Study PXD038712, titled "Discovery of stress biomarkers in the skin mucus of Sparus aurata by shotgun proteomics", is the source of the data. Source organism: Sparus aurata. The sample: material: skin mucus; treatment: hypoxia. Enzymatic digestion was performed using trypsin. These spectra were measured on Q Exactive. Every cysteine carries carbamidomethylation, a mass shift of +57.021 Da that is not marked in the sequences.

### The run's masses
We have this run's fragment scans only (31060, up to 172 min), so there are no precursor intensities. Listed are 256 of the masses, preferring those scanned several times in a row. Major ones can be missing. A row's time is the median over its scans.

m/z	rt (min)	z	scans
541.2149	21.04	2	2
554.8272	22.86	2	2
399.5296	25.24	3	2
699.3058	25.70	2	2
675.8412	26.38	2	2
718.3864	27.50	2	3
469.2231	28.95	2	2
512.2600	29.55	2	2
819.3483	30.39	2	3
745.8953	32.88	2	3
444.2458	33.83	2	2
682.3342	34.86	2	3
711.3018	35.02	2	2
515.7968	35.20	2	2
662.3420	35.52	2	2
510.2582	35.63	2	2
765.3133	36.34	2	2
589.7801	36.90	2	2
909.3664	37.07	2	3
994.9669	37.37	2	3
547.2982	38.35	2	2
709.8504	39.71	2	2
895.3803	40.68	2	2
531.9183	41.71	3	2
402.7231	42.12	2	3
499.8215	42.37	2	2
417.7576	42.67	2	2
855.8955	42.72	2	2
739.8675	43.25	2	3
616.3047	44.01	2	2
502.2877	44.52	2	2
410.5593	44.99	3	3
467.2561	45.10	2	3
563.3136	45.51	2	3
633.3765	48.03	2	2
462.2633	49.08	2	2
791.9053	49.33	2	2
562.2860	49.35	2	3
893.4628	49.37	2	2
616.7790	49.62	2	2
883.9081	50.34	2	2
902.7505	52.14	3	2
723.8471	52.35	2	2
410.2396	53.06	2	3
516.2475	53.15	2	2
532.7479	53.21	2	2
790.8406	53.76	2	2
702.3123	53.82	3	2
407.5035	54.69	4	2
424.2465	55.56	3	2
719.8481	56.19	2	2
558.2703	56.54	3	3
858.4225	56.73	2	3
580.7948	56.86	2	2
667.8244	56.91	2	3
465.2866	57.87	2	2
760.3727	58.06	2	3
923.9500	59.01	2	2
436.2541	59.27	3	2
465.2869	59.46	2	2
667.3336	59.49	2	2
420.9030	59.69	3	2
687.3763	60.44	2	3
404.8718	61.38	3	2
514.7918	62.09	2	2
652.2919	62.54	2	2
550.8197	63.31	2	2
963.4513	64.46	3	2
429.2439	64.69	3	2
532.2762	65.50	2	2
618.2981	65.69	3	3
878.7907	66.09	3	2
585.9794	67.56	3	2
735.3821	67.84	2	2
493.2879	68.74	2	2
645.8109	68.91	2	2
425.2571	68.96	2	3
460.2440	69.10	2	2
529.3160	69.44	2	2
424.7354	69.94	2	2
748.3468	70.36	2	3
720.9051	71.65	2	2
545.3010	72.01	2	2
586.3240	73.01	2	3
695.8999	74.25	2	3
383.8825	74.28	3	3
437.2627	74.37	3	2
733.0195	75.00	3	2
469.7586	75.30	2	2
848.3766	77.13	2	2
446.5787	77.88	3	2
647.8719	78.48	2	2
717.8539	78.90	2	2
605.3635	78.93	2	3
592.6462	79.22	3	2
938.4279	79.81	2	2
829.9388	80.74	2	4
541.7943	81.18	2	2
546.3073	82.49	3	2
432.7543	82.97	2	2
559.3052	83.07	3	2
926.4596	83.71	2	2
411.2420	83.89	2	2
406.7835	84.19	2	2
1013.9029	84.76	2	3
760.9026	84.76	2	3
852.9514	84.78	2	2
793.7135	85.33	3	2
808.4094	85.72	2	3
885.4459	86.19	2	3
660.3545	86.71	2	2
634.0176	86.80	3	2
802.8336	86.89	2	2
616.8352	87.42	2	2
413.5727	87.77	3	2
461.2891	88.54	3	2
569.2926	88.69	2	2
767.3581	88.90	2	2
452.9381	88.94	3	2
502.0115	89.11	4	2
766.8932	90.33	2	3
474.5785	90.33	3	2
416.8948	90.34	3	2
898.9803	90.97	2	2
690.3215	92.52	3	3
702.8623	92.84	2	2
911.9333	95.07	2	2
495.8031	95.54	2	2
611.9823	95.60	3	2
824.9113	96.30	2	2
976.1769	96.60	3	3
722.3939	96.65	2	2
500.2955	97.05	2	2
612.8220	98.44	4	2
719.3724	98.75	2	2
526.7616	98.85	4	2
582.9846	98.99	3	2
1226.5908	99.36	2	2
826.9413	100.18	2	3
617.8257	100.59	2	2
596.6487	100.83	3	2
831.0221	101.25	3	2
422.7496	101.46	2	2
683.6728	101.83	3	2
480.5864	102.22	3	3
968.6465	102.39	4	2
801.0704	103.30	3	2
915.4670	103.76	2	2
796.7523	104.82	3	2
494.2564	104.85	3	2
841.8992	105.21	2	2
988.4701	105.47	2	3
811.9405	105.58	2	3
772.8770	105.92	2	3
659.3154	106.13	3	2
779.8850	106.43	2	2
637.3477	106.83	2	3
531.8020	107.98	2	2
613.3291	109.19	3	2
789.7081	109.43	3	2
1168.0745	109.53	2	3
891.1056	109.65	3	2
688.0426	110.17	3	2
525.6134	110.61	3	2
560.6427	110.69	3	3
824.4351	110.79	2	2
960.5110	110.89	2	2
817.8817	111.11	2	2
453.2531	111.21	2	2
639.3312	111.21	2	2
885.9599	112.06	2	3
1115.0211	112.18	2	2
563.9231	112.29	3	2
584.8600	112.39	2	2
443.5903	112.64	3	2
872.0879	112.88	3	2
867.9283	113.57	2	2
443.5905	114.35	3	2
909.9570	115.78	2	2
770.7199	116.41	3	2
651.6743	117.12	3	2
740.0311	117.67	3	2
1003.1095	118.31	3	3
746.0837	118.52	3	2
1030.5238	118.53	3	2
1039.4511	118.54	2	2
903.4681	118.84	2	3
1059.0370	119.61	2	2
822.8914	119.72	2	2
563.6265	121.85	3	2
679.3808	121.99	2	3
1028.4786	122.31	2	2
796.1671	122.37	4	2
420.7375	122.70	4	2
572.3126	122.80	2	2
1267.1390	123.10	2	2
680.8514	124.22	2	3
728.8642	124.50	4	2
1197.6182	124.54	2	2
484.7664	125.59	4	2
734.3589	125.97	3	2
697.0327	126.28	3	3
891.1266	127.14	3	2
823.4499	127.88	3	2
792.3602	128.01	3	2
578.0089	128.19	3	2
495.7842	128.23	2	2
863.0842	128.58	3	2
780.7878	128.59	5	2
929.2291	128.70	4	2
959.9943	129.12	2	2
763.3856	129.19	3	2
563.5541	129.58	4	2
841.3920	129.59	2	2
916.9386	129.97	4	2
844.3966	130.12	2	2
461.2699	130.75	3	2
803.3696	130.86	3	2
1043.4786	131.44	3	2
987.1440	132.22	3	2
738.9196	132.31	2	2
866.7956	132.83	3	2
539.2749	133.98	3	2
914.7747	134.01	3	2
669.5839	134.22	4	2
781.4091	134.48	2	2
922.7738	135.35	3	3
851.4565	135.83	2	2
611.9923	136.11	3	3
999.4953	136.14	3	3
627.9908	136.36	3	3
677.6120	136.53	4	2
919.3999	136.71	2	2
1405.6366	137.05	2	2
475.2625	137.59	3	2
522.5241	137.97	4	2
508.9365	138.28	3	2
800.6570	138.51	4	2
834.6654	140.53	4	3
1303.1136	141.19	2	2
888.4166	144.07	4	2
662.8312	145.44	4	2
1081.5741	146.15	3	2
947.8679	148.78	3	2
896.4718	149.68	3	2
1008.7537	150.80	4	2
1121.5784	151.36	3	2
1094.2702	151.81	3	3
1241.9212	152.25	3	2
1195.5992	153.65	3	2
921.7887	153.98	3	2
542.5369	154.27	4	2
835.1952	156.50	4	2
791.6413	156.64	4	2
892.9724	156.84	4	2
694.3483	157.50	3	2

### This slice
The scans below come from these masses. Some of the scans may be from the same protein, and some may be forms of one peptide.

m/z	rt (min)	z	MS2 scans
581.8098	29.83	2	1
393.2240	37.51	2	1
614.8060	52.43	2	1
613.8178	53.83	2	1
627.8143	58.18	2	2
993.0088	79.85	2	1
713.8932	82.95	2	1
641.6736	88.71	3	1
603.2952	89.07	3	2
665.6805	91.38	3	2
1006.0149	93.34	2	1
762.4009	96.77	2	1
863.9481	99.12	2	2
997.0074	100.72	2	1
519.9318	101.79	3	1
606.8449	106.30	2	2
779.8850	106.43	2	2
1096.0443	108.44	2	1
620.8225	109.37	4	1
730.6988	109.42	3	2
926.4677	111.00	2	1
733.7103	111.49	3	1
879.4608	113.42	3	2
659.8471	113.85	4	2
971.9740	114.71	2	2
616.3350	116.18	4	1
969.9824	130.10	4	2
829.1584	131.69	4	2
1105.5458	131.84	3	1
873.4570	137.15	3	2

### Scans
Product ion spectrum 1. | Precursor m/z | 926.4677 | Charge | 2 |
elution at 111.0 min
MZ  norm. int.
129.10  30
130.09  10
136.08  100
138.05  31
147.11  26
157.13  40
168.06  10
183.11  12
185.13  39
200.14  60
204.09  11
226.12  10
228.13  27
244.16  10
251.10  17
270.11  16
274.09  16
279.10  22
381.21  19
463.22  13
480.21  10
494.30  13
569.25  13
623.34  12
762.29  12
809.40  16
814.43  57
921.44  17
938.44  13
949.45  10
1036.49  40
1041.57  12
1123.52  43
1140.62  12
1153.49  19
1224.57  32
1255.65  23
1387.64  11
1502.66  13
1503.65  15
Assignment: VEGPDVDVNLPGADIDVK
Assignment confidence: 0.90
Next best: none
From: AHNAK nucleoprotein (AHNAK, A0A671VWS5)
Annotation: y1-H2O (129.10) | y1-NH3 (130.09) | y1 (147.11) | b5-H2O (480.21) | y8 (814.43) | y10 (1041.57) | y11 (1140.62) | y12 (1255.65)

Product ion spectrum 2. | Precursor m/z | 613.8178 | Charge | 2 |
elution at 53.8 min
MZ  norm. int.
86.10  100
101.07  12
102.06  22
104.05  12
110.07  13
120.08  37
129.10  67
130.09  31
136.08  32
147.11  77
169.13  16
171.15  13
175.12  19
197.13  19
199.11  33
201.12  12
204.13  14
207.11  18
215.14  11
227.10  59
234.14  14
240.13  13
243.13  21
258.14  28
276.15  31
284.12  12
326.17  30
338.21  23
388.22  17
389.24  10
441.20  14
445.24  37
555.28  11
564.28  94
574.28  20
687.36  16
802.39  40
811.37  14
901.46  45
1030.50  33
Assignment: VPEVDIEGPSGK
Assignment confidence: 0.99
Next best: none
From: AHNAK nucleoprotein (AHNAK, A0A671VWS5)
Annotation: imm. L/I (86.10) | imm. E (102.06) | y1-H2O (129.10) | y1-NH3 (130.09) | y1 (147.11) | a2 (169.13) | b2 (197.13) | internal PE-CO (199.11) | y2 (204.13) | internal IE-CO (215.14) | internal PE (227.10) | internal IE (243.13) | internal EGP (284.12) | b3 (326.17) | y4 (388.22) | internal PEVD (441.20) | y5 (445.24) | y11-H2O++ (555.28) | y11++ (564.28) | y6 (574.28) | y7 (687.36) | y8 (802.39) | y9 (901.46) | y10 (1030.50)

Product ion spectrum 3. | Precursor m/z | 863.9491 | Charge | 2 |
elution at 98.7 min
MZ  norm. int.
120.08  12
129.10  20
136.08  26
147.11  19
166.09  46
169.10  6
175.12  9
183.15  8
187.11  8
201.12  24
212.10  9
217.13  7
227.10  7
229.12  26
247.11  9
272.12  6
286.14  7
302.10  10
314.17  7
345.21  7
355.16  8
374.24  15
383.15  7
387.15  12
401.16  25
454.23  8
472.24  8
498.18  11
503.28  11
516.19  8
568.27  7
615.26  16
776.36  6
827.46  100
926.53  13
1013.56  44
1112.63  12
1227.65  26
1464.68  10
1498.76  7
Assignment: VEGDVDVSVPNIEGGIK
Assignment confidence: 0.99
Next best: none
From: AHNAK nucleoprotein (AHNAK, A0A671VWS5)
Annotation: y1-H2O (129.10) | y1 (147.11) | internal VS-H2O (169.10) | internal VS (187.11) | a2 (201.12) | internal PN (212.10) | b2 (229.12) | internal GDV (272.12) | b3 (286.14) | internal EGD (302.10) | internal VDV (314.17) | y4 (374.24) | b4-H2O (383.15) | internal GDVD (387.15) | b4 (401.16) | internal PNIE (454.23) | y5 (503.28) | internal PNIEGG (568.27) | b6 (615.26) | y8 (827.46) | y9 (926.53) | y10 (1013.56) | y11 (1112.63) | y12 (1227.65) | y15 (1498.76)

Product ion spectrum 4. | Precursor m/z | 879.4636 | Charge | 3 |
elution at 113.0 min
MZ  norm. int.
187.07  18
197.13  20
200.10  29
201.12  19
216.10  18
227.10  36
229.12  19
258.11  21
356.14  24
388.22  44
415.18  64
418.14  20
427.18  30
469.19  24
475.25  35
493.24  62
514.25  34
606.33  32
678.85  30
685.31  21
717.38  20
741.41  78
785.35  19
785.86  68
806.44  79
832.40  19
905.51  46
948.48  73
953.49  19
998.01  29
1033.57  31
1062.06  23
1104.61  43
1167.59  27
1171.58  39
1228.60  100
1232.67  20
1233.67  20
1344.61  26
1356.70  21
Assignment: ADIDVKVPDVDIKGPEIDIESPSGK
Assignment confidence: 0.99
Next best: none
From: AHNAK nucleoprotein (AHNAK, A0A671VWS5)
Annotation: b2 (187.07) | internal VP (197.13) | internal DI-CO (201.12) | internal PE (227.10) | internal DI (229.12) | y4 (388.22) | b4 (415.18) | internal PDVD (427.18) | y5 (475.25) | b5 (514.25) | y13++ (678.85) | y7 (717.38) | b7 (741.41) | y8 (832.40) | y18++ (948.48) | b9 (953.49) | y19++ (998.01) | y20++ (1062.06) | b11 (1167.59) | y11 (1171.58) | y12 (1228.60) | y13 (1356.70)

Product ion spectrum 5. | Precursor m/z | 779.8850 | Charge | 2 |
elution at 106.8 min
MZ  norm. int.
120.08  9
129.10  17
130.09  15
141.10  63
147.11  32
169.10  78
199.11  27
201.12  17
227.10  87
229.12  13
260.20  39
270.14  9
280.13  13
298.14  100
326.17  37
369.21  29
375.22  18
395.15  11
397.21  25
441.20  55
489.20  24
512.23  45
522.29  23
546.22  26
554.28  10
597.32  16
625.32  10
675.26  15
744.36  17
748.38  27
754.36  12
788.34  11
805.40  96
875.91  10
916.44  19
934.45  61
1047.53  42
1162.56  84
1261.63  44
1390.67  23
Assignment: APEVDIEGPEFDIK
Assignment confidence: 0.99
Next best: none
From: AHNAK nucleoprotein (AHNAK, A0A671VWS5)
Annotation: imm. F (120.08) | y1-H2O (129.10) | y1-NH3 (130.09) | a2 (141.10) | y1 (147.11) | b2 (169.10) | internal PE-CO (199.11) | internal EV-CO (201.12) | internal PE (227.10) | internal EV (229.12) | y2 (260.20) | a3 (270.14) | b3-H2O (280.13) | b3 (298.14) | internal PEV (326.17) | a4 (369.21) | y3 (375.22) | b4 (397.21) | internal PEVD (441.20) | internal PEFD (489.20) | b5 (512.23) | y4 (522.29) | internal PEVDI (554.28) | a6 (597.32) | b6 (625.32) | y13++ (744.36) | y6 (748.38) | b7 (754.36) | y7 (805.40) | y8-H2O (916.44) | y8 (934.45) | y9 (1047.53) | y10 (1162.56) | y11 (1261.63) | y12 (1390.67)

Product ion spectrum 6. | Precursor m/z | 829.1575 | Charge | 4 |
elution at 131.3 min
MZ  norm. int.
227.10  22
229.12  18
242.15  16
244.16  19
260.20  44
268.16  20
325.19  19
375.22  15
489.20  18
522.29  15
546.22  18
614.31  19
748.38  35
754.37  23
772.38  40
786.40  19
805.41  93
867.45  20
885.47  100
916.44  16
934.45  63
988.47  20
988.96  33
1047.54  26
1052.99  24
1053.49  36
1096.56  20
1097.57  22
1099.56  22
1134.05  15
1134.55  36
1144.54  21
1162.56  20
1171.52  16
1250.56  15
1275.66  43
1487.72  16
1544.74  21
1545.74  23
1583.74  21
Assignment: VKGDVDASLPNIEGDMKGPEVDIEGPEFDIK
Assignment confidence: 0.99
Next best: none
From: AHNAK nucleoprotein (AHNAK, A0A671VWS5)
Annotation: internal PE (227.10) | internal EV (229.12) | y2 (260.20) | b3-NH3 (268.16) | internal LPN (325.19) | y3 (375.22) | internal PEFD (489.20) | y4 (522.29) | b6 (614.31) | y6 (748.38) | b8-H2O (754.37) | b8 (772.38) | y7 (805.41) | b9-H2O (867.45) | b9 (885.47) | y8-H2O (916.44) | y8 (934.45) | y18++ (988.47) | y18++ M+1 (988.96) | y9 (1047.54) | y19++ (1052.99) | y19++ M+1 (1053.49) | b11 (1096.56) | b11 M+1 (1097.57) | b22++ (1134.05) | b22++ M+1 (1134.55) | y10 (1162.56) | y13 (1487.72) | y14 (1544.74) | y14 M+1 (1545.74)

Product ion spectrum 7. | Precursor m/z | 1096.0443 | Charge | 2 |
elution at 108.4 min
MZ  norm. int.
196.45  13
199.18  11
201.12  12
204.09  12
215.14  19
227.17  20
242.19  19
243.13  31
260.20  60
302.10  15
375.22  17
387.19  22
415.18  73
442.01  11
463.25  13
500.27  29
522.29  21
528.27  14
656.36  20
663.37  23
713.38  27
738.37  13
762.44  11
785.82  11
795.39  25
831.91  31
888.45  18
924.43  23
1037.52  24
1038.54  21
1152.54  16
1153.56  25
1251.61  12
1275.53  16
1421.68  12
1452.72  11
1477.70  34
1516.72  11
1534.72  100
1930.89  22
Assignment: IEGDLKGPEVDIEGSEFDIK picked at isotope +1
Assignment confidence: 0.99
Next best: none
From: AHNAK nucleoprotein (AHNAK, A0A671VWS5)
Annotation: a2 (215.14) | y2-H2O (242.19) | b2 (243.13) | y2 (260.20) | internal EGD (302.10) | y3 (375.22) | a4 (387.19) | b4 (415.18) | a5 (500.27) | y4 (522.29) | b5 (528.27) | b6 (656.36) | b7 (713.38) | y6 (738.37) | y7 (795.39) | y15++ (831.91) | y16++ (888.45) | y8 (924.43) | y9 (1037.52) | b10 (1038.54) | y10 (1152.54) | b11 (1153.56) | y11 (1251.61) | b14 (1452.72) | y13 (1477.70) | y14-H2O (1516.72) | y14 (1534.72) | b18 (1930.89)

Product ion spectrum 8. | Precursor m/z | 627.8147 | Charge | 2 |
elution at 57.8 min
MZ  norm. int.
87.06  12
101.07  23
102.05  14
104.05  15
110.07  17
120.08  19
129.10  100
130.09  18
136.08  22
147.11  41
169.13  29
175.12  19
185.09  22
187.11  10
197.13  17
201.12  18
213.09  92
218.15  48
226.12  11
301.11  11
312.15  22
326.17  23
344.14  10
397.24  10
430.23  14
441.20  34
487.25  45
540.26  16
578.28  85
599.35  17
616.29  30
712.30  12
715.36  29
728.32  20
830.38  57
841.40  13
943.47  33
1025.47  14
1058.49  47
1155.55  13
Assignment: VPDIDVEGPDAK
Assignment confidence: 0.99
Next best: none
From: AHNAK nucleoprotein (AHNAK, A0A671VWS5)
Annotation: imm. E (102.05) | y1-H2O (129.10) | y1-NH3 (130.09) | y1 (147.11) | a2 (169.13) | internal PD-CO (185.09) | b2 (197.13) | y2-NH3 (201.12) | internal PD (213.09) | y2 (218.15) | b3 (312.15) | internal PDI (326.17) | internal DID (344.14) | y4 (430.23) | internal PDID (441.20) | y5 (487.25) | b5 (540.26) | y11++ (578.28) | y6 (616.29) | y7 (715.36) | y8 (830.38) | y9 (943.47) | y10 (1058.49) | y11 (1155.55)

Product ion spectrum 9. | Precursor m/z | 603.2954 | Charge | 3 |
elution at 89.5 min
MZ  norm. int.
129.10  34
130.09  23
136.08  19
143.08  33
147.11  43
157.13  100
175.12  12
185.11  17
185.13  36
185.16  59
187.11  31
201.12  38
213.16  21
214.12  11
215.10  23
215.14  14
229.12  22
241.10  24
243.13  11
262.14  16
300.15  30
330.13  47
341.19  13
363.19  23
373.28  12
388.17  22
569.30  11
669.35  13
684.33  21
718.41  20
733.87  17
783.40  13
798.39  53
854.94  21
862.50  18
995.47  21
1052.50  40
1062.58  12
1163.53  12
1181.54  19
Assignment: AIDVDIEGPDVDIDGHK
Assignment confidence: 0.99
Next best: none
From: AHNAK nucleoprotein (AHNAK, A0A671VWS5)
Annotation: y1-H2O (129.10) | y1-NH3 (130.09) | y1 (147.11) | a2 (157.13) | b2 (185.13) | b3 (300.15) | internal DVD (330.13) | y3 (341.19) | y5 (569.30) | y6 (684.33) | y7 (783.40) | y9 (995.47) | y10 (1052.50) | y11-H2O (1163.53) | y11 (1181.54)

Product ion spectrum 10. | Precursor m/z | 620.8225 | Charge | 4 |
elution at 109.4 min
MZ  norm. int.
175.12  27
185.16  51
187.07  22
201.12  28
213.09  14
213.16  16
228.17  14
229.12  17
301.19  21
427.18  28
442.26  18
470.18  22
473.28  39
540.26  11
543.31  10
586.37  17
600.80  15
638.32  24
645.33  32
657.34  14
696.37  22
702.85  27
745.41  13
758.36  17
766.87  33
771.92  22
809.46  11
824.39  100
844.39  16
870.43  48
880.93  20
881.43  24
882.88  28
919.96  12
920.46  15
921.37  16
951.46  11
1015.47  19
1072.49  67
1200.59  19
Assignment: ADIDVKVPDVDIKGPEMDIEGPK
Assignment confidence: 0.90
Next best: none
From: AHNAK nucleoprotein (AHNAK, A0A671VWS5)
Annotation: b2 (187.07) | y3 (301.19) | internal PDVD (427.18) | internal DVKV (442.26) | internal PDVDI (540.26) | y5 (543.31) | y11++ (600.80) | y12++ (657.34) | y16++ (870.43) | y17++ (919.96) | y17++ M+1 (920.46) | y9 (1015.47) | y10 (1072.49) | y11 (1200.59)

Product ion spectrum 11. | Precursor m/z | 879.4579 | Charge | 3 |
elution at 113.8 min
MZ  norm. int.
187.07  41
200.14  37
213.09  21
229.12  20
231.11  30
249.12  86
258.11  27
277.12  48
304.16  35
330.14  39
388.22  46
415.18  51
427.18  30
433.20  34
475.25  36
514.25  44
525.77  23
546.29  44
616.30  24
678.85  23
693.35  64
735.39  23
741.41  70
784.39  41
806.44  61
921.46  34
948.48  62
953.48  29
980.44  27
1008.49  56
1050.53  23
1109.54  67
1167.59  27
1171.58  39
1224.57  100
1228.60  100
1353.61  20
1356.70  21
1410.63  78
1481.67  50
Same precursor as scan 4. The peaks in common include that scan's b11, y4, y5, y11, y12, y13, y13++ and y18++.
Assignment: ADIDVKVPDVDIKGPEIDIESPSGK
Assignment confidence: 0.90
Next best: none
From: AHNAK nucleoprotein (AHNAK, A0A671VWS5)
Annotation: b2 (187.07) | y4 (388.22) | b4 (415.18) | internal PDVD (427.18) | y5 (475.25) | b5 (514.25) | y13++ (678.85) | y14++ (735.39) | b7 (741.41) | y15-NH3++ (784.39) | y18++ (948.48) | b9 (953.48) | b11 (1167.59) | y11 (1171.58) | y12 (1228.60) | y13 (1356.70)

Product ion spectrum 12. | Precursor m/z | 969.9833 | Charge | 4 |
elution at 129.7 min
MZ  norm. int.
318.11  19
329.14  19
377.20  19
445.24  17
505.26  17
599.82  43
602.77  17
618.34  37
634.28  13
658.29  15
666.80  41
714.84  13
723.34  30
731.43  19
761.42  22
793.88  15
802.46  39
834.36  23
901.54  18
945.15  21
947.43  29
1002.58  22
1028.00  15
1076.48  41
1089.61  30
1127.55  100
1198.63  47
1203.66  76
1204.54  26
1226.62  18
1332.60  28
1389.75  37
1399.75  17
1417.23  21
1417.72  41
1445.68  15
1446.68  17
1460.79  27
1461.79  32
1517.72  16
Assignment: MEGADVDVNLPEANIDTKAPDVDIKVPEVDIEGPSGK
Assignment confidence: 0.60
Next best: other, 0.40
From: AHNAK nucleoprotein (AHNAK, A0A671VWS5), if the peptide is right
Annotation: b3 (318.11) | y5 (445.24) | y27+++ (945.15) | y11 (1127.55) | y12 (1226.62) | y27++ (1417.23) | y27++ M+1 (1417.72)
Further peaks fit a co-eluting peptide: SSSESRAELEQQLASVNSTVAILQTEK/3 at m/z 969.16, with y3 (377.20) | y4 (505.26) | y5 (618.34) | b6 (634.28) | y6 (731.43) | y7 (802.46) | b8 (834.36) | y8 (901.54) | y9 (1002.58) | b10 (1076.48) | y10 (1089.61) | y11 (1203.66) | b11 (1204.54) | b12 (1332.60) | y13 (1389.75) | b13 (1445.68) | y14 (1460.79)

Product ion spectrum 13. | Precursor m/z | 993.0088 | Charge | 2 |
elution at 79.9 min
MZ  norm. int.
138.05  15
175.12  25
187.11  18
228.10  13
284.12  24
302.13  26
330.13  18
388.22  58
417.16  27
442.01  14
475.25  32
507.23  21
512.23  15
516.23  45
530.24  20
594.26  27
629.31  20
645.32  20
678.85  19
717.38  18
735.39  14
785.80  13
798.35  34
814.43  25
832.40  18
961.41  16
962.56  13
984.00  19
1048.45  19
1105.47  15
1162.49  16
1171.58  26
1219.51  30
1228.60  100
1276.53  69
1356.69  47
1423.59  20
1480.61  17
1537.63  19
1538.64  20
Assignment: VSDVDIKGPEIDIESPSGK
Assignment confidence: 0.99
Next best: none
From: AHNAK nucleoprotein (AHNAK, A0A671VWS5)
Annotation: b2 (187.11) | b3-H2O (284.12) | b3 (302.13) | internal DVD (330.13) | y4 (388.22) | internal SDVD (417.16) | y5 (475.25) | b5 (516.23) | b6 (629.31) | y13++ (678.85) | y7 (717.38) | y14++ (735.39) | b8 (814.43) | y8 (832.40) | prec-H2O++ (984.00) | y11 (1171.58) | y12 (1228.60) | y13 (1356.69)

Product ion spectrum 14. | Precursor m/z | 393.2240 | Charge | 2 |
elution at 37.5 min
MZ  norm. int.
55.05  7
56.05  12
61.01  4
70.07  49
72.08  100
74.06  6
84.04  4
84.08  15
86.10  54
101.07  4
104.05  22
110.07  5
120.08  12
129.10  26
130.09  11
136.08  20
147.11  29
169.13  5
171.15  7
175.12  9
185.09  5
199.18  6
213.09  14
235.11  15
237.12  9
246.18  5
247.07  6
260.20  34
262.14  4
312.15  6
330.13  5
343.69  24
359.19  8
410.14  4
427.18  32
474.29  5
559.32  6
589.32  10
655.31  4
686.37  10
Assignment: VPDVDIK
Assignment confidence: 0.99
Next best: none
From: AHNAK nucleoprotein (AHNAK, A0A671VWS5)
Annotation: imm. P (70.07) | imm. V (72.08) | imm. K-NH3 (84.08) | imm. L/I (86.10) | y1-H2O (129.10) | y1-NH3 (130.09) | y1 (147.11) | a2 (169.13) | internal PD-CO (185.09) | internal PD (213.09) | y2 (260.20) | b3 (312.15) | internal DVD (330.13) | y6++ (343.69) | internal PDVD (427.18) | y4 (474.29) | y5 (589.32) | y6 (686.37)

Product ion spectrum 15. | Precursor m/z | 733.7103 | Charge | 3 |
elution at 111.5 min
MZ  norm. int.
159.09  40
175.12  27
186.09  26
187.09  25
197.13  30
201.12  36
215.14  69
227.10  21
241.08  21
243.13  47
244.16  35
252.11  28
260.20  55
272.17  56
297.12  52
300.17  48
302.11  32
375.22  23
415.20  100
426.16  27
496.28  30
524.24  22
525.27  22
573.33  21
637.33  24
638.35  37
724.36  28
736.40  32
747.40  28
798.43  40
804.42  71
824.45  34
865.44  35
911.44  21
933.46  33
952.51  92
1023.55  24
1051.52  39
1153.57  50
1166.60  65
Assignment: IEGDLKGPEVDIEGPEFNIK
Assignment confidence: 0.90
Next best: none
From: AHNAK nucleoprotein (AHNAK, A0A671VWS5)
Annotation: a2 (215.14) | b2 (243.13) | y2 (260.20) | b6-H2O (638.35) | y6 (747.40) | y7 (804.42) | y8 (933.46) | b11 (1153.57)

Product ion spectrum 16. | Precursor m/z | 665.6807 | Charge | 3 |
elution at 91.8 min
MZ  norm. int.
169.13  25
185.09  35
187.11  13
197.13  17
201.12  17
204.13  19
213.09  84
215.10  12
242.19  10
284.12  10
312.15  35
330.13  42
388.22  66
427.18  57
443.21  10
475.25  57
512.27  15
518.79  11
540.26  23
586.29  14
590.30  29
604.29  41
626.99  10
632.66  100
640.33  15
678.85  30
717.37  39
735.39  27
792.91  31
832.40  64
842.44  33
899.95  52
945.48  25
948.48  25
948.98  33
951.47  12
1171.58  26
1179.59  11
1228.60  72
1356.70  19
Compared with scan 11, the neutral mass is about 641.33 Da lighter. The peaks in common include that scan's y4, y5, y11, y12, y13, y13++, y14++ and y18++. Shifted by that mass: that scan's b9 to 312.15 (b3 here).
Assignment: VPDVDIKGPEIDIESPSGK
Assignment confidence: 0.99
Next best: none
From: AHNAK nucleoprotein (AHNAK, A0A671VWS5)
Annotation: a2 (169.13) | internal SP (185.09) | y2-NH3 (187.11) | b2 (197.13) | y2 (204.13) | internal PD (213.09) | internal DV (215.10) | internal IK (242.19) | internal GPE (284.12) | b3 (312.15) | internal DVD (330.13) | y4 (388.22) | internal PDVD (427.18) | internal DVDI (443.21) | y5 (475.25) | internal PDVDI (540.26) | y11++ (586.29) | y6 (604.29) | y18+++ (632.66) | y13++ (678.85) | y7 (717.37) | y14++ (735.39) | y15++ (792.91) | y8 (832.40) | y16++ (842.44) | y17++ (899.95) | y9 (945.48) | y18++ (948.48) | y18++ M+1 (948.98) | y11 (1171.58) | y12 (1228.60) | y13 (1356.70)

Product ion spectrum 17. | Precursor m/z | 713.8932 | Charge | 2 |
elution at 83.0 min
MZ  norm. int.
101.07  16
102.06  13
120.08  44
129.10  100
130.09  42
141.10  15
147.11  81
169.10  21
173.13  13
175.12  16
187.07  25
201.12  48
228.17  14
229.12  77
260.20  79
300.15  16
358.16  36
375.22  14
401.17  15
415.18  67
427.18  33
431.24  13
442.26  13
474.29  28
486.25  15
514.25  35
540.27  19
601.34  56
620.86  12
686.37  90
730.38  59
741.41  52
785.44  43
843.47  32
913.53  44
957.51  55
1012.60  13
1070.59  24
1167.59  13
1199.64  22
Relative to scan 14, this peptide measures about 641.34 Da heavier. Shared peaks include scan 14's y1, y2, y4 and y6.
Assignment: ADIDVKVPDVDIK
Assignment confidence: 0.99
Next best: none
From: AHNAK nucleoprotein (AHNAK, A0A671VWS5)
Annotation: y1-H2O (129.10) | y1-NH3 (130.09) | y1 (147.11) | b2 (187.07) | internal DI-CO (201.12) | internal VK (228.17) | internal DI (229.12) | y2 (260.20) | b3 (300.15) | y3 (375.22) | b4 (415.18) | internal PDVD (427.18) | internal DVKV (442.26) | y4 (474.29) | a5 (486.25) | b5 (514.25) | internal PDVDI (540.27) | y11++ (620.86) | y6 (686.37) | b7 (741.41) | y7 (785.44) | y8 (913.53) | y9 (1012.60) | b11 (1167.59)

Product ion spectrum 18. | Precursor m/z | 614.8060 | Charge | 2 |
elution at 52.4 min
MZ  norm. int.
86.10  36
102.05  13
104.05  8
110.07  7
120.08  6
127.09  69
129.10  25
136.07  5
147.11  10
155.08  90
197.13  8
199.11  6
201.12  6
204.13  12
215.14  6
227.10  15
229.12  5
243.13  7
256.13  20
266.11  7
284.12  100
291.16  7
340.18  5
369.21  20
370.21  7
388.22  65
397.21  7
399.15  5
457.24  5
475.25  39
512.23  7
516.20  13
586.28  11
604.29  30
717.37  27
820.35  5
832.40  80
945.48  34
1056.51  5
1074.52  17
Compared with scan 13, this peptide measures about 756.41 Da lighter. The peaks in common include scan 13's y4, y5, y7 and y8.
Assignment: GPEIDIESPSGK
Assignment confidence: 0.99
Next best: none
From: AHNAK nucleoprotein (AHNAK, A0A671VWS5)
Annotation: imm. L/I (86.10) | imm. E (102.05) | a2 (127.09) | y1-H2O (129.10) | y1 (147.11) | b2 (155.08) | internal PE-CO (199.11) | internal ID-CO (201.12) | y2 (204.13) | internal EI-CO (215.14) | internal PE (227.10) | internal ID (229.12) | internal EI (243.13) | a3 (256.13) | b3-H2O (266.11) | b3 (284.12) | y3 (291.16) | internal PEI (340.18) | a4 (369.21) | y4-H2O (370.21) | y4 (388.22) | b4 (397.21) | y5-H2O (457.24) | y5 (475.25) | b5 (512.23) | y6-H2O (586.28) | y6 (604.29) | y7 (717.37) | y8 (832.40) | y9 (945.48) | y10-H2O (1056.51) | y10 (1074.52)

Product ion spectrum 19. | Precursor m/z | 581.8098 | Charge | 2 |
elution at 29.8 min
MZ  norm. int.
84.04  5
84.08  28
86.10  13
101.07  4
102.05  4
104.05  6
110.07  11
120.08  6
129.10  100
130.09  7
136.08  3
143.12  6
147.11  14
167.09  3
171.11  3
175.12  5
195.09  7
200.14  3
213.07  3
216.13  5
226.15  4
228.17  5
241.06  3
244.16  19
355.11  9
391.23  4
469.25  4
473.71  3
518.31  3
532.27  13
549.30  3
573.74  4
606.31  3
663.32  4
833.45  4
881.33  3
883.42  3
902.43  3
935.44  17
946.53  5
Assignment: VKGDVDASFPK
Assignment confidence: 0.99
Next best: none
From: AHNAK nucleoprotein (AHNAK, A0A671VWS5)
Annotation: imm. K-NH3 (84.08) | imm. F (120.08) | y1-H2O (129.10) | y1-NH3 (130.09) | y1 (147.11) | y2-H2O (226.15) | b2 (228.17) | y2 (244.16) | y3 (391.23) | y10++ (532.27) | y5 (549.30) | y9 (935.44)

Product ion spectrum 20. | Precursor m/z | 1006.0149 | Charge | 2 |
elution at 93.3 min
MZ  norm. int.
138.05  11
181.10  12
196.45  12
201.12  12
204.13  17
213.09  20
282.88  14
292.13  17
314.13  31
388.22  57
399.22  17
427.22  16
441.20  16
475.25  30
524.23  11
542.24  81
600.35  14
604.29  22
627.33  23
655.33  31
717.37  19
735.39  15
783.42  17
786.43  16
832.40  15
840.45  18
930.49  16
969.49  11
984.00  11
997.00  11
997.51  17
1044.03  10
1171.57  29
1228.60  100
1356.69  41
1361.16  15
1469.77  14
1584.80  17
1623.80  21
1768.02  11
Assignment: TPDIDIKGPEIDIESPSGK
Assignment confidence: 0.50
Next best: TPDLDIKGPEIDIESPSGK, 0.50
These differ only by I and L, which have the same mass.
From: AHNAK nucleoprotein (AHNAK, A0A671VWS5)
Annotation for the first candidate: b2-H2O (181.10) | y2 (204.13) | internal PD (213.09) | b3 (314.13) | y4 (388.22) | a4 (399.22) | b4 (427.22) | internal PDID (441.20) | y5 (475.25) | b5-H2O (524.23) | b5 (542.24) | y6 (604.29) | a6 (627.33) | b6 (655.33) | y7 (717.37) | y14++ (735.39) | b7 (783.42) | y8 (832.40) | b8 (840.45) | prec-H2O++ (997.00) | prec-H2O++ M+1 (997.51) | y11 (1171.57) | y12 (1228.60) | y13 (1356.69) | y14 (1469.77) | y15 (1584.80) | b15 (1623.80)

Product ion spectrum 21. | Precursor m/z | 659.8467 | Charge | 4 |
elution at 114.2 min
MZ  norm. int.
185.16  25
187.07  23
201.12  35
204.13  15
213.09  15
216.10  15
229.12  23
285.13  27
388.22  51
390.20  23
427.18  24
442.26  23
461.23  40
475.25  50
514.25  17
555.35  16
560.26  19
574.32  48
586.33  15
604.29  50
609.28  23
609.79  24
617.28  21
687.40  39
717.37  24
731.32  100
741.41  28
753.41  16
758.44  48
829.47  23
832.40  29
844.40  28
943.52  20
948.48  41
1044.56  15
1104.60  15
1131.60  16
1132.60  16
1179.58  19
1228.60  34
The same neutral mass as scan 11, in a different charge state and at about the same time. The peaks in common include that scan's b2, b5, b7, y4, y5, y12 and y18++.
Assignment: ADIDVKVPDVDIKGPEIDIESPSGK
Assignment confidence: 0.90
Next best: none
From: AHNAK nucleoprotein (AHNAK, A0A671VWS5)
Annotation: b2 (187.07) | y2 (204.13) | y4 (388.22) | internal PDVD (427.18) | internal DVKV (442.26) | y5 (475.25) | b5 (514.25) | y6 (604.29) | y7 (717.37) | b7 (741.41) | y8 (832.40) | y18++ (948.48) | y12 (1228.60)

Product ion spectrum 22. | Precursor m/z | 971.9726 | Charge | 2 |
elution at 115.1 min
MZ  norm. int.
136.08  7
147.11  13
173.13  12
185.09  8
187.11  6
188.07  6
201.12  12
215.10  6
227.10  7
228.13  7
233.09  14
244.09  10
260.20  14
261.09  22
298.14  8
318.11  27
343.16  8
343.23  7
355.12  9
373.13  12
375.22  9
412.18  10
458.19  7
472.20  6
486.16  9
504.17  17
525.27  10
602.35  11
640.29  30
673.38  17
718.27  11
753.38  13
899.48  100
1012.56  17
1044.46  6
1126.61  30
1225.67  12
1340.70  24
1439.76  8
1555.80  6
Assignment: MEGADVDVNLPEANIDIK
Assignment confidence: 0.99
Next best: none
From: AHNAK nucleoprotein (AHNAK, A0A671VWS5)
Annotation: y1 (147.11) | internal DV-CO (187.11) | internal DV (215.10) | internal PE (227.10) | internal NL (228.13) | a2 (233.09) | internal GAD (244.09) | y2 (260.20) | b2 (261.09) | internal PEA (298.14) | b3 (318.11) | internal NID (343.16) | internal EGAD (373.13) | y3 (375.22) | internal PEAN (412.18) | b5-H2O (486.16) | b5 (504.17) | internal PEANI (525.27) | y5 (602.35) | internal PEANID (640.29) | y6 (673.38) | b7 (718.27) | y8 (899.48) | y9 (1012.56) | b10 (1044.46) | y10 (1126.61) | y11 (1225.67) | y12 (1340.70) | y13 (1439.76)

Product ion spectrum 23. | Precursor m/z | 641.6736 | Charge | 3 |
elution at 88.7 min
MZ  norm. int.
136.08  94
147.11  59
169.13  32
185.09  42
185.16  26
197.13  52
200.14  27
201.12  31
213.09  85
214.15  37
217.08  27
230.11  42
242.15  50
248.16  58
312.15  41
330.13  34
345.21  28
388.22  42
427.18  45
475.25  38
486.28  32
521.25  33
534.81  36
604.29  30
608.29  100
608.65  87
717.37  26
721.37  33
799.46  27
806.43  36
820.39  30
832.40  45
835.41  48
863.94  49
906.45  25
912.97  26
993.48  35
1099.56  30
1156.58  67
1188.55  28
Assignment: VPDVDIKGPGIDIESPSGK
Assignment confidence: 0.99
Next best: none
From: AHNAK nucleoprotein (AHNAK, A0A671VWS5)
Annotation: y1 (147.11) | a2 (169.13) | b2 (197.13) | b3 (312.15) | internal DVD (330.13) | y4 (388.22) | internal PDVD (427.18) | y5 (475.25) | y6 (604.29) | y18+++ (608.65) | y7 (717.37) | y16++ (806.43) | y8 (832.40) | y17++ (863.94) | y11 (1099.56) | y12 (1156.58)
Further peaks fit a co-eluting peptide: LQSEIETMSANLSSADTK/3 at m/z 642.31, with b2 (242.15) | y2 (248.16) | y5 (521.25) | y6 (608.29) | y7 (721.37) | y8 (835.41) | y9 (906.45) | y10 (993.48)

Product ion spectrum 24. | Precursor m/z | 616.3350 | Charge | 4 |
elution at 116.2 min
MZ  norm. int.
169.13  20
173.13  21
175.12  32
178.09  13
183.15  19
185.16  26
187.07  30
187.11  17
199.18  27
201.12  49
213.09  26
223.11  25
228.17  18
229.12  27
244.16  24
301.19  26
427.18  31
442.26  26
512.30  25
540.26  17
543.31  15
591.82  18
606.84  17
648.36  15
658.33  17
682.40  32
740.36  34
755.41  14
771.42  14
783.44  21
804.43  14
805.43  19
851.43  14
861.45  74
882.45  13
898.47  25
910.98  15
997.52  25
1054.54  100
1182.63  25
Assignment: ADIDVKVPDVDIKGPEIDIEGPK
Assignment confidence: 0.90
Next best: none
From: AHNAK nucleoprotein (AHNAK, A0A671VWS5)
Annotation: b2 (187.07) | internal DI-CO (201.12) | internal PD (213.09) | internal VK (228.17) | internal DI (229.12) | y2 (244.16) | y3 (301.19) | internal PDVD (427.18) | internal DVKV (442.26) | internal PDVDI (540.26) | y5 (543.31) | y11++ (591.82) | y12++ (648.36) | y6 (658.33) | y14++ (755.41) | y7 (771.42) | y16++ (861.45) | y8-H2O (882.45) | y17++ (910.98) | y9 (997.52) | y10 (1054.54) | y11 (1182.63)
Further peaks fit a co-eluting peptide: YSLAGHPSQNQLHFSLTPAQDTGLTVHR/5 at m/z 615.91, with y1 (175.12) | y4 (512.30) | y6 (682.40) | y7 (783.44) | y8 (898.47)

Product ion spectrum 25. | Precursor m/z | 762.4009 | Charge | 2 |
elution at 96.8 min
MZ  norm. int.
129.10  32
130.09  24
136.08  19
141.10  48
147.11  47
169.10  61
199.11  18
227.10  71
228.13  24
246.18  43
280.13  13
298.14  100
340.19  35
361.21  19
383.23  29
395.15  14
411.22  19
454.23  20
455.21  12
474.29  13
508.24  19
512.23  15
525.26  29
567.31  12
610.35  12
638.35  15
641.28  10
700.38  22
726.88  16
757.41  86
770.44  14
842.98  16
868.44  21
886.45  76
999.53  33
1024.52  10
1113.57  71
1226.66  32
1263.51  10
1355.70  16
Assignment: APEINIEGPELDVK
Assignment confidence: 0.99
Next best: none
From: AHNAK nucleoprotein (AHNAK, A0A671VWS5)
Annotation: y1-H2O (129.10) | y1-NH3 (130.09) | a2 (141.10) | y1 (147.11) | b2 (169.10) | internal PE-CO (199.11) | internal PE (227.10) | internal IN (228.13) | y2 (246.18) | b3-H2O (280.13) | b3 (298.14) | internal PEI (340.19) | y3 (361.21) | a4 (383.23) | b4 (411.22) | internal PEIN (454.23) | internal PELD (455.21) | y4 (474.29) | b5-NH3 (508.24) | b5 (525.26) | internal PEINI (567.31) | a6 (610.35) | b6 (638.35) | y6 (700.38) | y13++ (726.88) | y7 (757.41) | y8-H2O (868.44) | y8 (886.45) | y9 (999.53) | y10 (1113.57) | y11 (1226.66) | y12 (1355.70)

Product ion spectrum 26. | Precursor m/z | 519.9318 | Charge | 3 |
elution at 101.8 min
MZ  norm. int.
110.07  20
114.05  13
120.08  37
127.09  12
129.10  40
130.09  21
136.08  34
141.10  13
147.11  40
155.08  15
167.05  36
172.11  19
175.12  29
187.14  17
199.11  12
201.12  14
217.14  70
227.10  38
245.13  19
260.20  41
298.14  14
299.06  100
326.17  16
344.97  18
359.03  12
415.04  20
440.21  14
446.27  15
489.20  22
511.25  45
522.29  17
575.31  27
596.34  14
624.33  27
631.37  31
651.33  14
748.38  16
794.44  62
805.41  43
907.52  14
Assignment: APEVNIEGPEFDIK
Assignment confidence: 0.95
Next best: APQVDIEGPEFDIK, 0.05
Another sequence also explains some of the peaks.
From: AHNAK nucleoprotein (AHNAK, A0A671VWS5)
Annotation for the first candidate: imm. F (120.08) | y1-H2O (129.10) | y1-NH3 (130.09) | a2 (141.10) | y1 (147.11) | y2 (260.20) | b3 (298.14) | y5++ (326.17) | internal PEVN (440.21) | internal PEFD (489.20) | b5 (511.25) | y4 (522.29) | a6 (596.34) | b6 (624.33) | y5 (651.33) | y6 (748.38) | y7 (805.41)

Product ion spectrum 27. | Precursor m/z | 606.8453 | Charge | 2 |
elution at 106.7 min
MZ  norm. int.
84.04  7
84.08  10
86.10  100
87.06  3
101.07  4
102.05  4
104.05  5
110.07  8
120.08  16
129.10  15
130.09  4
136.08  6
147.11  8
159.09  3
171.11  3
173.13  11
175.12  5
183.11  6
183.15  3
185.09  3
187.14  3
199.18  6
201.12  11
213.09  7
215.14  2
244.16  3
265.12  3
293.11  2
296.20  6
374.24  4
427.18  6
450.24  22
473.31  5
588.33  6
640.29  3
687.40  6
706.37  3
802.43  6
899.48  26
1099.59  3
Assignment: ISLPDVDVNLK
Assignment confidence: 0.99
Next best: none
From: AHNAK nucleoprotein (AHNAK, A0A671VWS5)
Annotation: imm. K-NH3 (84.08) | imm. L/I (86.10) | imm. N (87.06) | y1-H2O (129.10) | y1-NH3 (130.09) | y1 (147.11) | a2 (173.13) | b2-H2O (183.11) | internal PD-CO (185.09) | b2 (201.12) | internal PD (213.09) | b3-H2O (296.20) | y3 (374.24) | internal PDVD (427.18) | y8++ (450.24) | y4 (473.31) | y5 (588.33) | internal PDVDVN (640.29) | y6 (687.40) | y7 (802.43) | y8 (899.48) | y10 (1099.59)

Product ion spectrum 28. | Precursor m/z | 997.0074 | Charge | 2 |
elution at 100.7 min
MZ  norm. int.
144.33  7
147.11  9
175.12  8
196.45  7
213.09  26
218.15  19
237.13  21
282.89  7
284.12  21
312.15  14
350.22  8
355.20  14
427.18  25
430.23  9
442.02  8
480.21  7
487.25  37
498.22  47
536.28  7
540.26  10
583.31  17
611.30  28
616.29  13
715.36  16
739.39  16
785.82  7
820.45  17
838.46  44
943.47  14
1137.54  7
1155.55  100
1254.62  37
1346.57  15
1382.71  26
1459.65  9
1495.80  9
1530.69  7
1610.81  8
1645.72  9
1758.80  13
Against scan 8, the neutral mass is about 738.39 Da heavier. Shared peaks include that scan's y1, y2, y4, y5, y6, y7, y9 and y11.
Assignment: APDVDIKVPDIDVEGPDAK
Assignment confidence: 0.99
Next best: none
From: AHNAK nucleoprotein (AHNAK, A0A671VWS5)
Annotation: y1 (147.11) | internal PD (213.09) | y2 (218.15) | b3 (284.12) | internal PDV (312.15) | internal PDVD (427.18) | y4 (430.23) | b5-H2O (480.21) | y5 (487.25) | b5 (498.22) | internal PDVDI (540.26) | a6 (583.31) | b6 (611.30) | y6 (616.29) | y7 (715.36) | b7 (739.39) | b8-H2O (820.45) | b8 (838.46) | y9 (943.47) | y11-H2O (1137.54) | y11 (1155.55) | y12 (1254.62) | y13 (1382.71) | y14 (1495.80) | y15 (1610.81)

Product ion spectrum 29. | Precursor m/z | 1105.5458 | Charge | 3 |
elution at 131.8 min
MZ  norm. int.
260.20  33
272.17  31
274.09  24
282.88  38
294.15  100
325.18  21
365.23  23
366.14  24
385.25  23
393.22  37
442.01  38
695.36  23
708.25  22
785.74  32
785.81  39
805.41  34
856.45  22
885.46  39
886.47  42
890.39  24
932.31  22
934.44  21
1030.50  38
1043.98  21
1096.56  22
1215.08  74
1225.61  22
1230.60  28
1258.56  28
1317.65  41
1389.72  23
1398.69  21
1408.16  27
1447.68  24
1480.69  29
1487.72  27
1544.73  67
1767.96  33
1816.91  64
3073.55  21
Assignment: VKGDVDASLPNIEGDMKGPEVDIEGPEFDIK picked at isotope +1
Assignment confidence: 0.90
Next best: none
From: AHNAK nucleoprotein (AHNAK, A0A671VWS5)
Annotation: y2 (260.20) | internal LPN (325.18) | y7 (805.41) | b9 (885.46) | b9 M+1 (886.47) | y8 (934.44) | y9-NH3 (1030.50) | y19-H2O++ (1043.98) | b11 (1096.56) | y22++ (1215.08) | y26++ (1408.16) | y13 (1487.72) | y14 (1544.73)

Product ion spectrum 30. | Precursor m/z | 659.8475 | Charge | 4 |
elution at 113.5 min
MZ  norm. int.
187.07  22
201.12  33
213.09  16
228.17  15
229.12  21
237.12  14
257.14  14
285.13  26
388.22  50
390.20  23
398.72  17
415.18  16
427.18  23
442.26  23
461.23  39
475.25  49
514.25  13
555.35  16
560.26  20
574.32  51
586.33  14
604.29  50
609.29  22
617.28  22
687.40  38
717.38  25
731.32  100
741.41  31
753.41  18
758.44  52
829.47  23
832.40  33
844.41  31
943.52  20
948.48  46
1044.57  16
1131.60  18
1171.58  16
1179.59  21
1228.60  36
Same precursor as scan 21. The peaks in common include scan 21's b7, y4, y5, y6, y7, y8, y12 and y18++.
Assignment: ADIDVKVPDVDIKGPEIDIESPSGK
Assignment confidence: 0.90
Next best: none
From: AHNAK nucleoprotein (AHNAK, A0A671VWS5)
Annotation: b2 (187.07) | y4 (388.22) | b4 (415.18) | internal PDVD (427.18) | internal DVKV (442.26) | y5 (475.25) | b5 (514.25) | y6 (604.29) | y7 (717.38) | b7 (741.41) | y8 (832.40) | y18++ (948.48) | y11 (1171.58) | y12 (1228.60)

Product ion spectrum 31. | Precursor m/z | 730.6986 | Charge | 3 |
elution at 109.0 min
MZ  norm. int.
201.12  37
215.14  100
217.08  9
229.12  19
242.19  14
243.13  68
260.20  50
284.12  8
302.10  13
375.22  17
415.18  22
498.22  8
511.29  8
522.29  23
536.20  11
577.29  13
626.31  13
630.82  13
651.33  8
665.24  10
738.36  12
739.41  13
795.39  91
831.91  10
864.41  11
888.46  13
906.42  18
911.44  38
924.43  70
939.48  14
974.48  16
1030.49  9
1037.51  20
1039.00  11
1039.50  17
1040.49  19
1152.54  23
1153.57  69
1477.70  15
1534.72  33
Assignment: IEGDLKGPEVDIEGSEFDIK
Assignment confidence: 0.99
Next best: none
From: AHNAK nucleoprotein (AHNAK, A0A671VWS5)
Annotation: internal DL-CO (201.12) | a2 (215.14) | internal SE (217.08) | internal DL (229.12) | y2-H2O (242.19) | b2 (243.13) | y2 (260.20) | internal GPE (284.12) | internal EGD (302.10) | y3 (375.22) | b4 (415.18) | y4 (522.29) | b11++ (577.29) | y11++ (626.31) | y5 (651.33) | y6 (738.36) | y7 (795.39) | y15++ (831.91) | y16++ (888.46) | y8-H2O (906.42) | y8 (924.43) | b9 (939.48) | y18++ (974.48) | y19-NH3++ (1030.49) | y9 (1037.51) | y19++ (1039.00) | y19++ M+1 (1039.50) | y10 (1152.54) | b11 (1153.57) | y13 (1477.70) | y14 (1534.72)

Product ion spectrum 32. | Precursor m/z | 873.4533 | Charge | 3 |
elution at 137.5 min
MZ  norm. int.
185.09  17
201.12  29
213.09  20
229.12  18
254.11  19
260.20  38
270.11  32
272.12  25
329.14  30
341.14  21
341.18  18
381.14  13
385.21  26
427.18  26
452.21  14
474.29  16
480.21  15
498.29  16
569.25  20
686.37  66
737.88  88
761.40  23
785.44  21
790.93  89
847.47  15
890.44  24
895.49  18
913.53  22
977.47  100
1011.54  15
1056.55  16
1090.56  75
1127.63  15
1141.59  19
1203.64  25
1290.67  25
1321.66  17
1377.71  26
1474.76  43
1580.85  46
Against scan 17, this peptide measures about 1191.57 Da heavier. The peaks in common include scan 17's y2, y4, y6, y7 and y8.
Assignment: VEGPDVDVNLPGADIDVKVPDVDIK
Assignment confidence: 0.90
Next best: none
From: AHNAK nucleoprotein (AHNAK, A0A671VWS5)
Annotation: a2 (201.12) | b2 (229.12) | y2 (260.20) | internal GPD (270.11) | internal DVN (329.14) | internal PGAD (341.14) | internal PDVD (427.18) | y4 (474.29) | b5-H2O (480.21) | y9-NH3++ (498.29) | internal PGADID (569.25) | y6 (686.37) | y7 (785.44) | y15++ (790.93) | y16++ (847.47) | y17-H2O++ (895.49) | y8 (913.53) | y19++ (1011.54) | y10 (1127.63) | y15 (1580.85)

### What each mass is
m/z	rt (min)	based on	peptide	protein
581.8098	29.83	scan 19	VKGDVDASFPK	AHNAK
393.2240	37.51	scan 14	VPDVDIK	AHNAK
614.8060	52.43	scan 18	GPEIDIESPSGK	AHNAK
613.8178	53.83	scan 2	VPEVDIEGPSGK	AHNAK
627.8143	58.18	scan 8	VPDIDVEGPDAK	AHNAK
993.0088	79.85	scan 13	VSDVDIKGPEIDIESPSGK	AHNAK
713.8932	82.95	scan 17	ADIDVKVPDVDIK	AHNAK
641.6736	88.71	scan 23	VPDVDIKGPGIDIESPSGK	AHNAK
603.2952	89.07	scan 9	AIDVDIEGPDVDIDGHK	AHNAK
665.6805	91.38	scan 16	VPDVDIKGPEIDIESPSGK	AHNAK
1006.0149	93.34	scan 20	TPDIDIKGPEIDIESPSGK (I or L uncertain)	AHNAK
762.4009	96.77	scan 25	APEINIEGPELDVK	AHNAK
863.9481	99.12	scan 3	VEGDVDVSVPNIEGGIK	AHNAK
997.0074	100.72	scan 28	APDVDIKVPDIDVEGPDAK	AHNAK
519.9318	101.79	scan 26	APEVNIEGPEFDIK	AHNAK
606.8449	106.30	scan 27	ISLPDVDVNLK	AHNAK
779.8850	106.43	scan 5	APEVDIEGPEFDIK	AHNAK
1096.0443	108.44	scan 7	IEGDLKGPEVDIEGSEFDIK picked at isotope +1	AHNAK
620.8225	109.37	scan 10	ADIDVKVPDVDIKGPEMDIEGPK	AHNAK
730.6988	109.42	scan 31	IEGDLKGPEVDIEGSEFDIK	AHNAK
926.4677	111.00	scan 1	VEGPDVDVNLPGADIDVK	AHNAK
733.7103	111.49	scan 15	IEGDLKGPEVDIEGPEFNIK	AHNAK
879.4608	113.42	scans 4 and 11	ADIDVKVPDVDIKGPEIDIESPSGK	AHNAK
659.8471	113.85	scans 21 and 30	ADIDVKVPDVDIKGPEIDIESPSGK	AHNAK
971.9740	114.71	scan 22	MEGADVDVNLPEANIDIK	AHNAK
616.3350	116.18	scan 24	ADIDVKVPDVDIKGPEIDIEGPK	AHNAK
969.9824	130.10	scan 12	MEGADVDVNLPEANIDTKAPDVDIKVPEVDIEGPSGK (uncertain)	AHNAK, if the peptide is right
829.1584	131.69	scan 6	VKGDVDASLPNIEGDMKGPEVDIEGPEFDIK	AHNAK
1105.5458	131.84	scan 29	VKGDVDASLPNIEGDMKGPEVDIEGPEFDIK picked at isotope +1	AHNAK
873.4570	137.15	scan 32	VEGPDVDVNLPGADIDVKVPDVDIK	AHNAK

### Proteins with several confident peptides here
- Scans 1, 2, 3, 4, 5, 6, 7, 8, 9, 10, 11, 13, 14, 15, 16, 17, 18, 19, 20, 21, 22, 23, 24, 25, 26, 27, 28, 29, 30, 31 and 32: 26 peptides of AHNAK nucleoprotein (AHNAK, A0A671VWS5). These scans cover residues 1902-1913, 1943-1953, 1960-1976, 1996-2013, 2073-2092, 2252-2270, 2317-2330, 2484-2508, 2609-2627, 2793-2806, 2847-2865, 2881-2891, 3013-3031, 3078-3091, 3418-3440, 3526-3542, 3597-3615, 3656-3675, 3710-3732, 3871-3895 and 4056-4086 of its 6582 residues. Scan 12 may belong here too.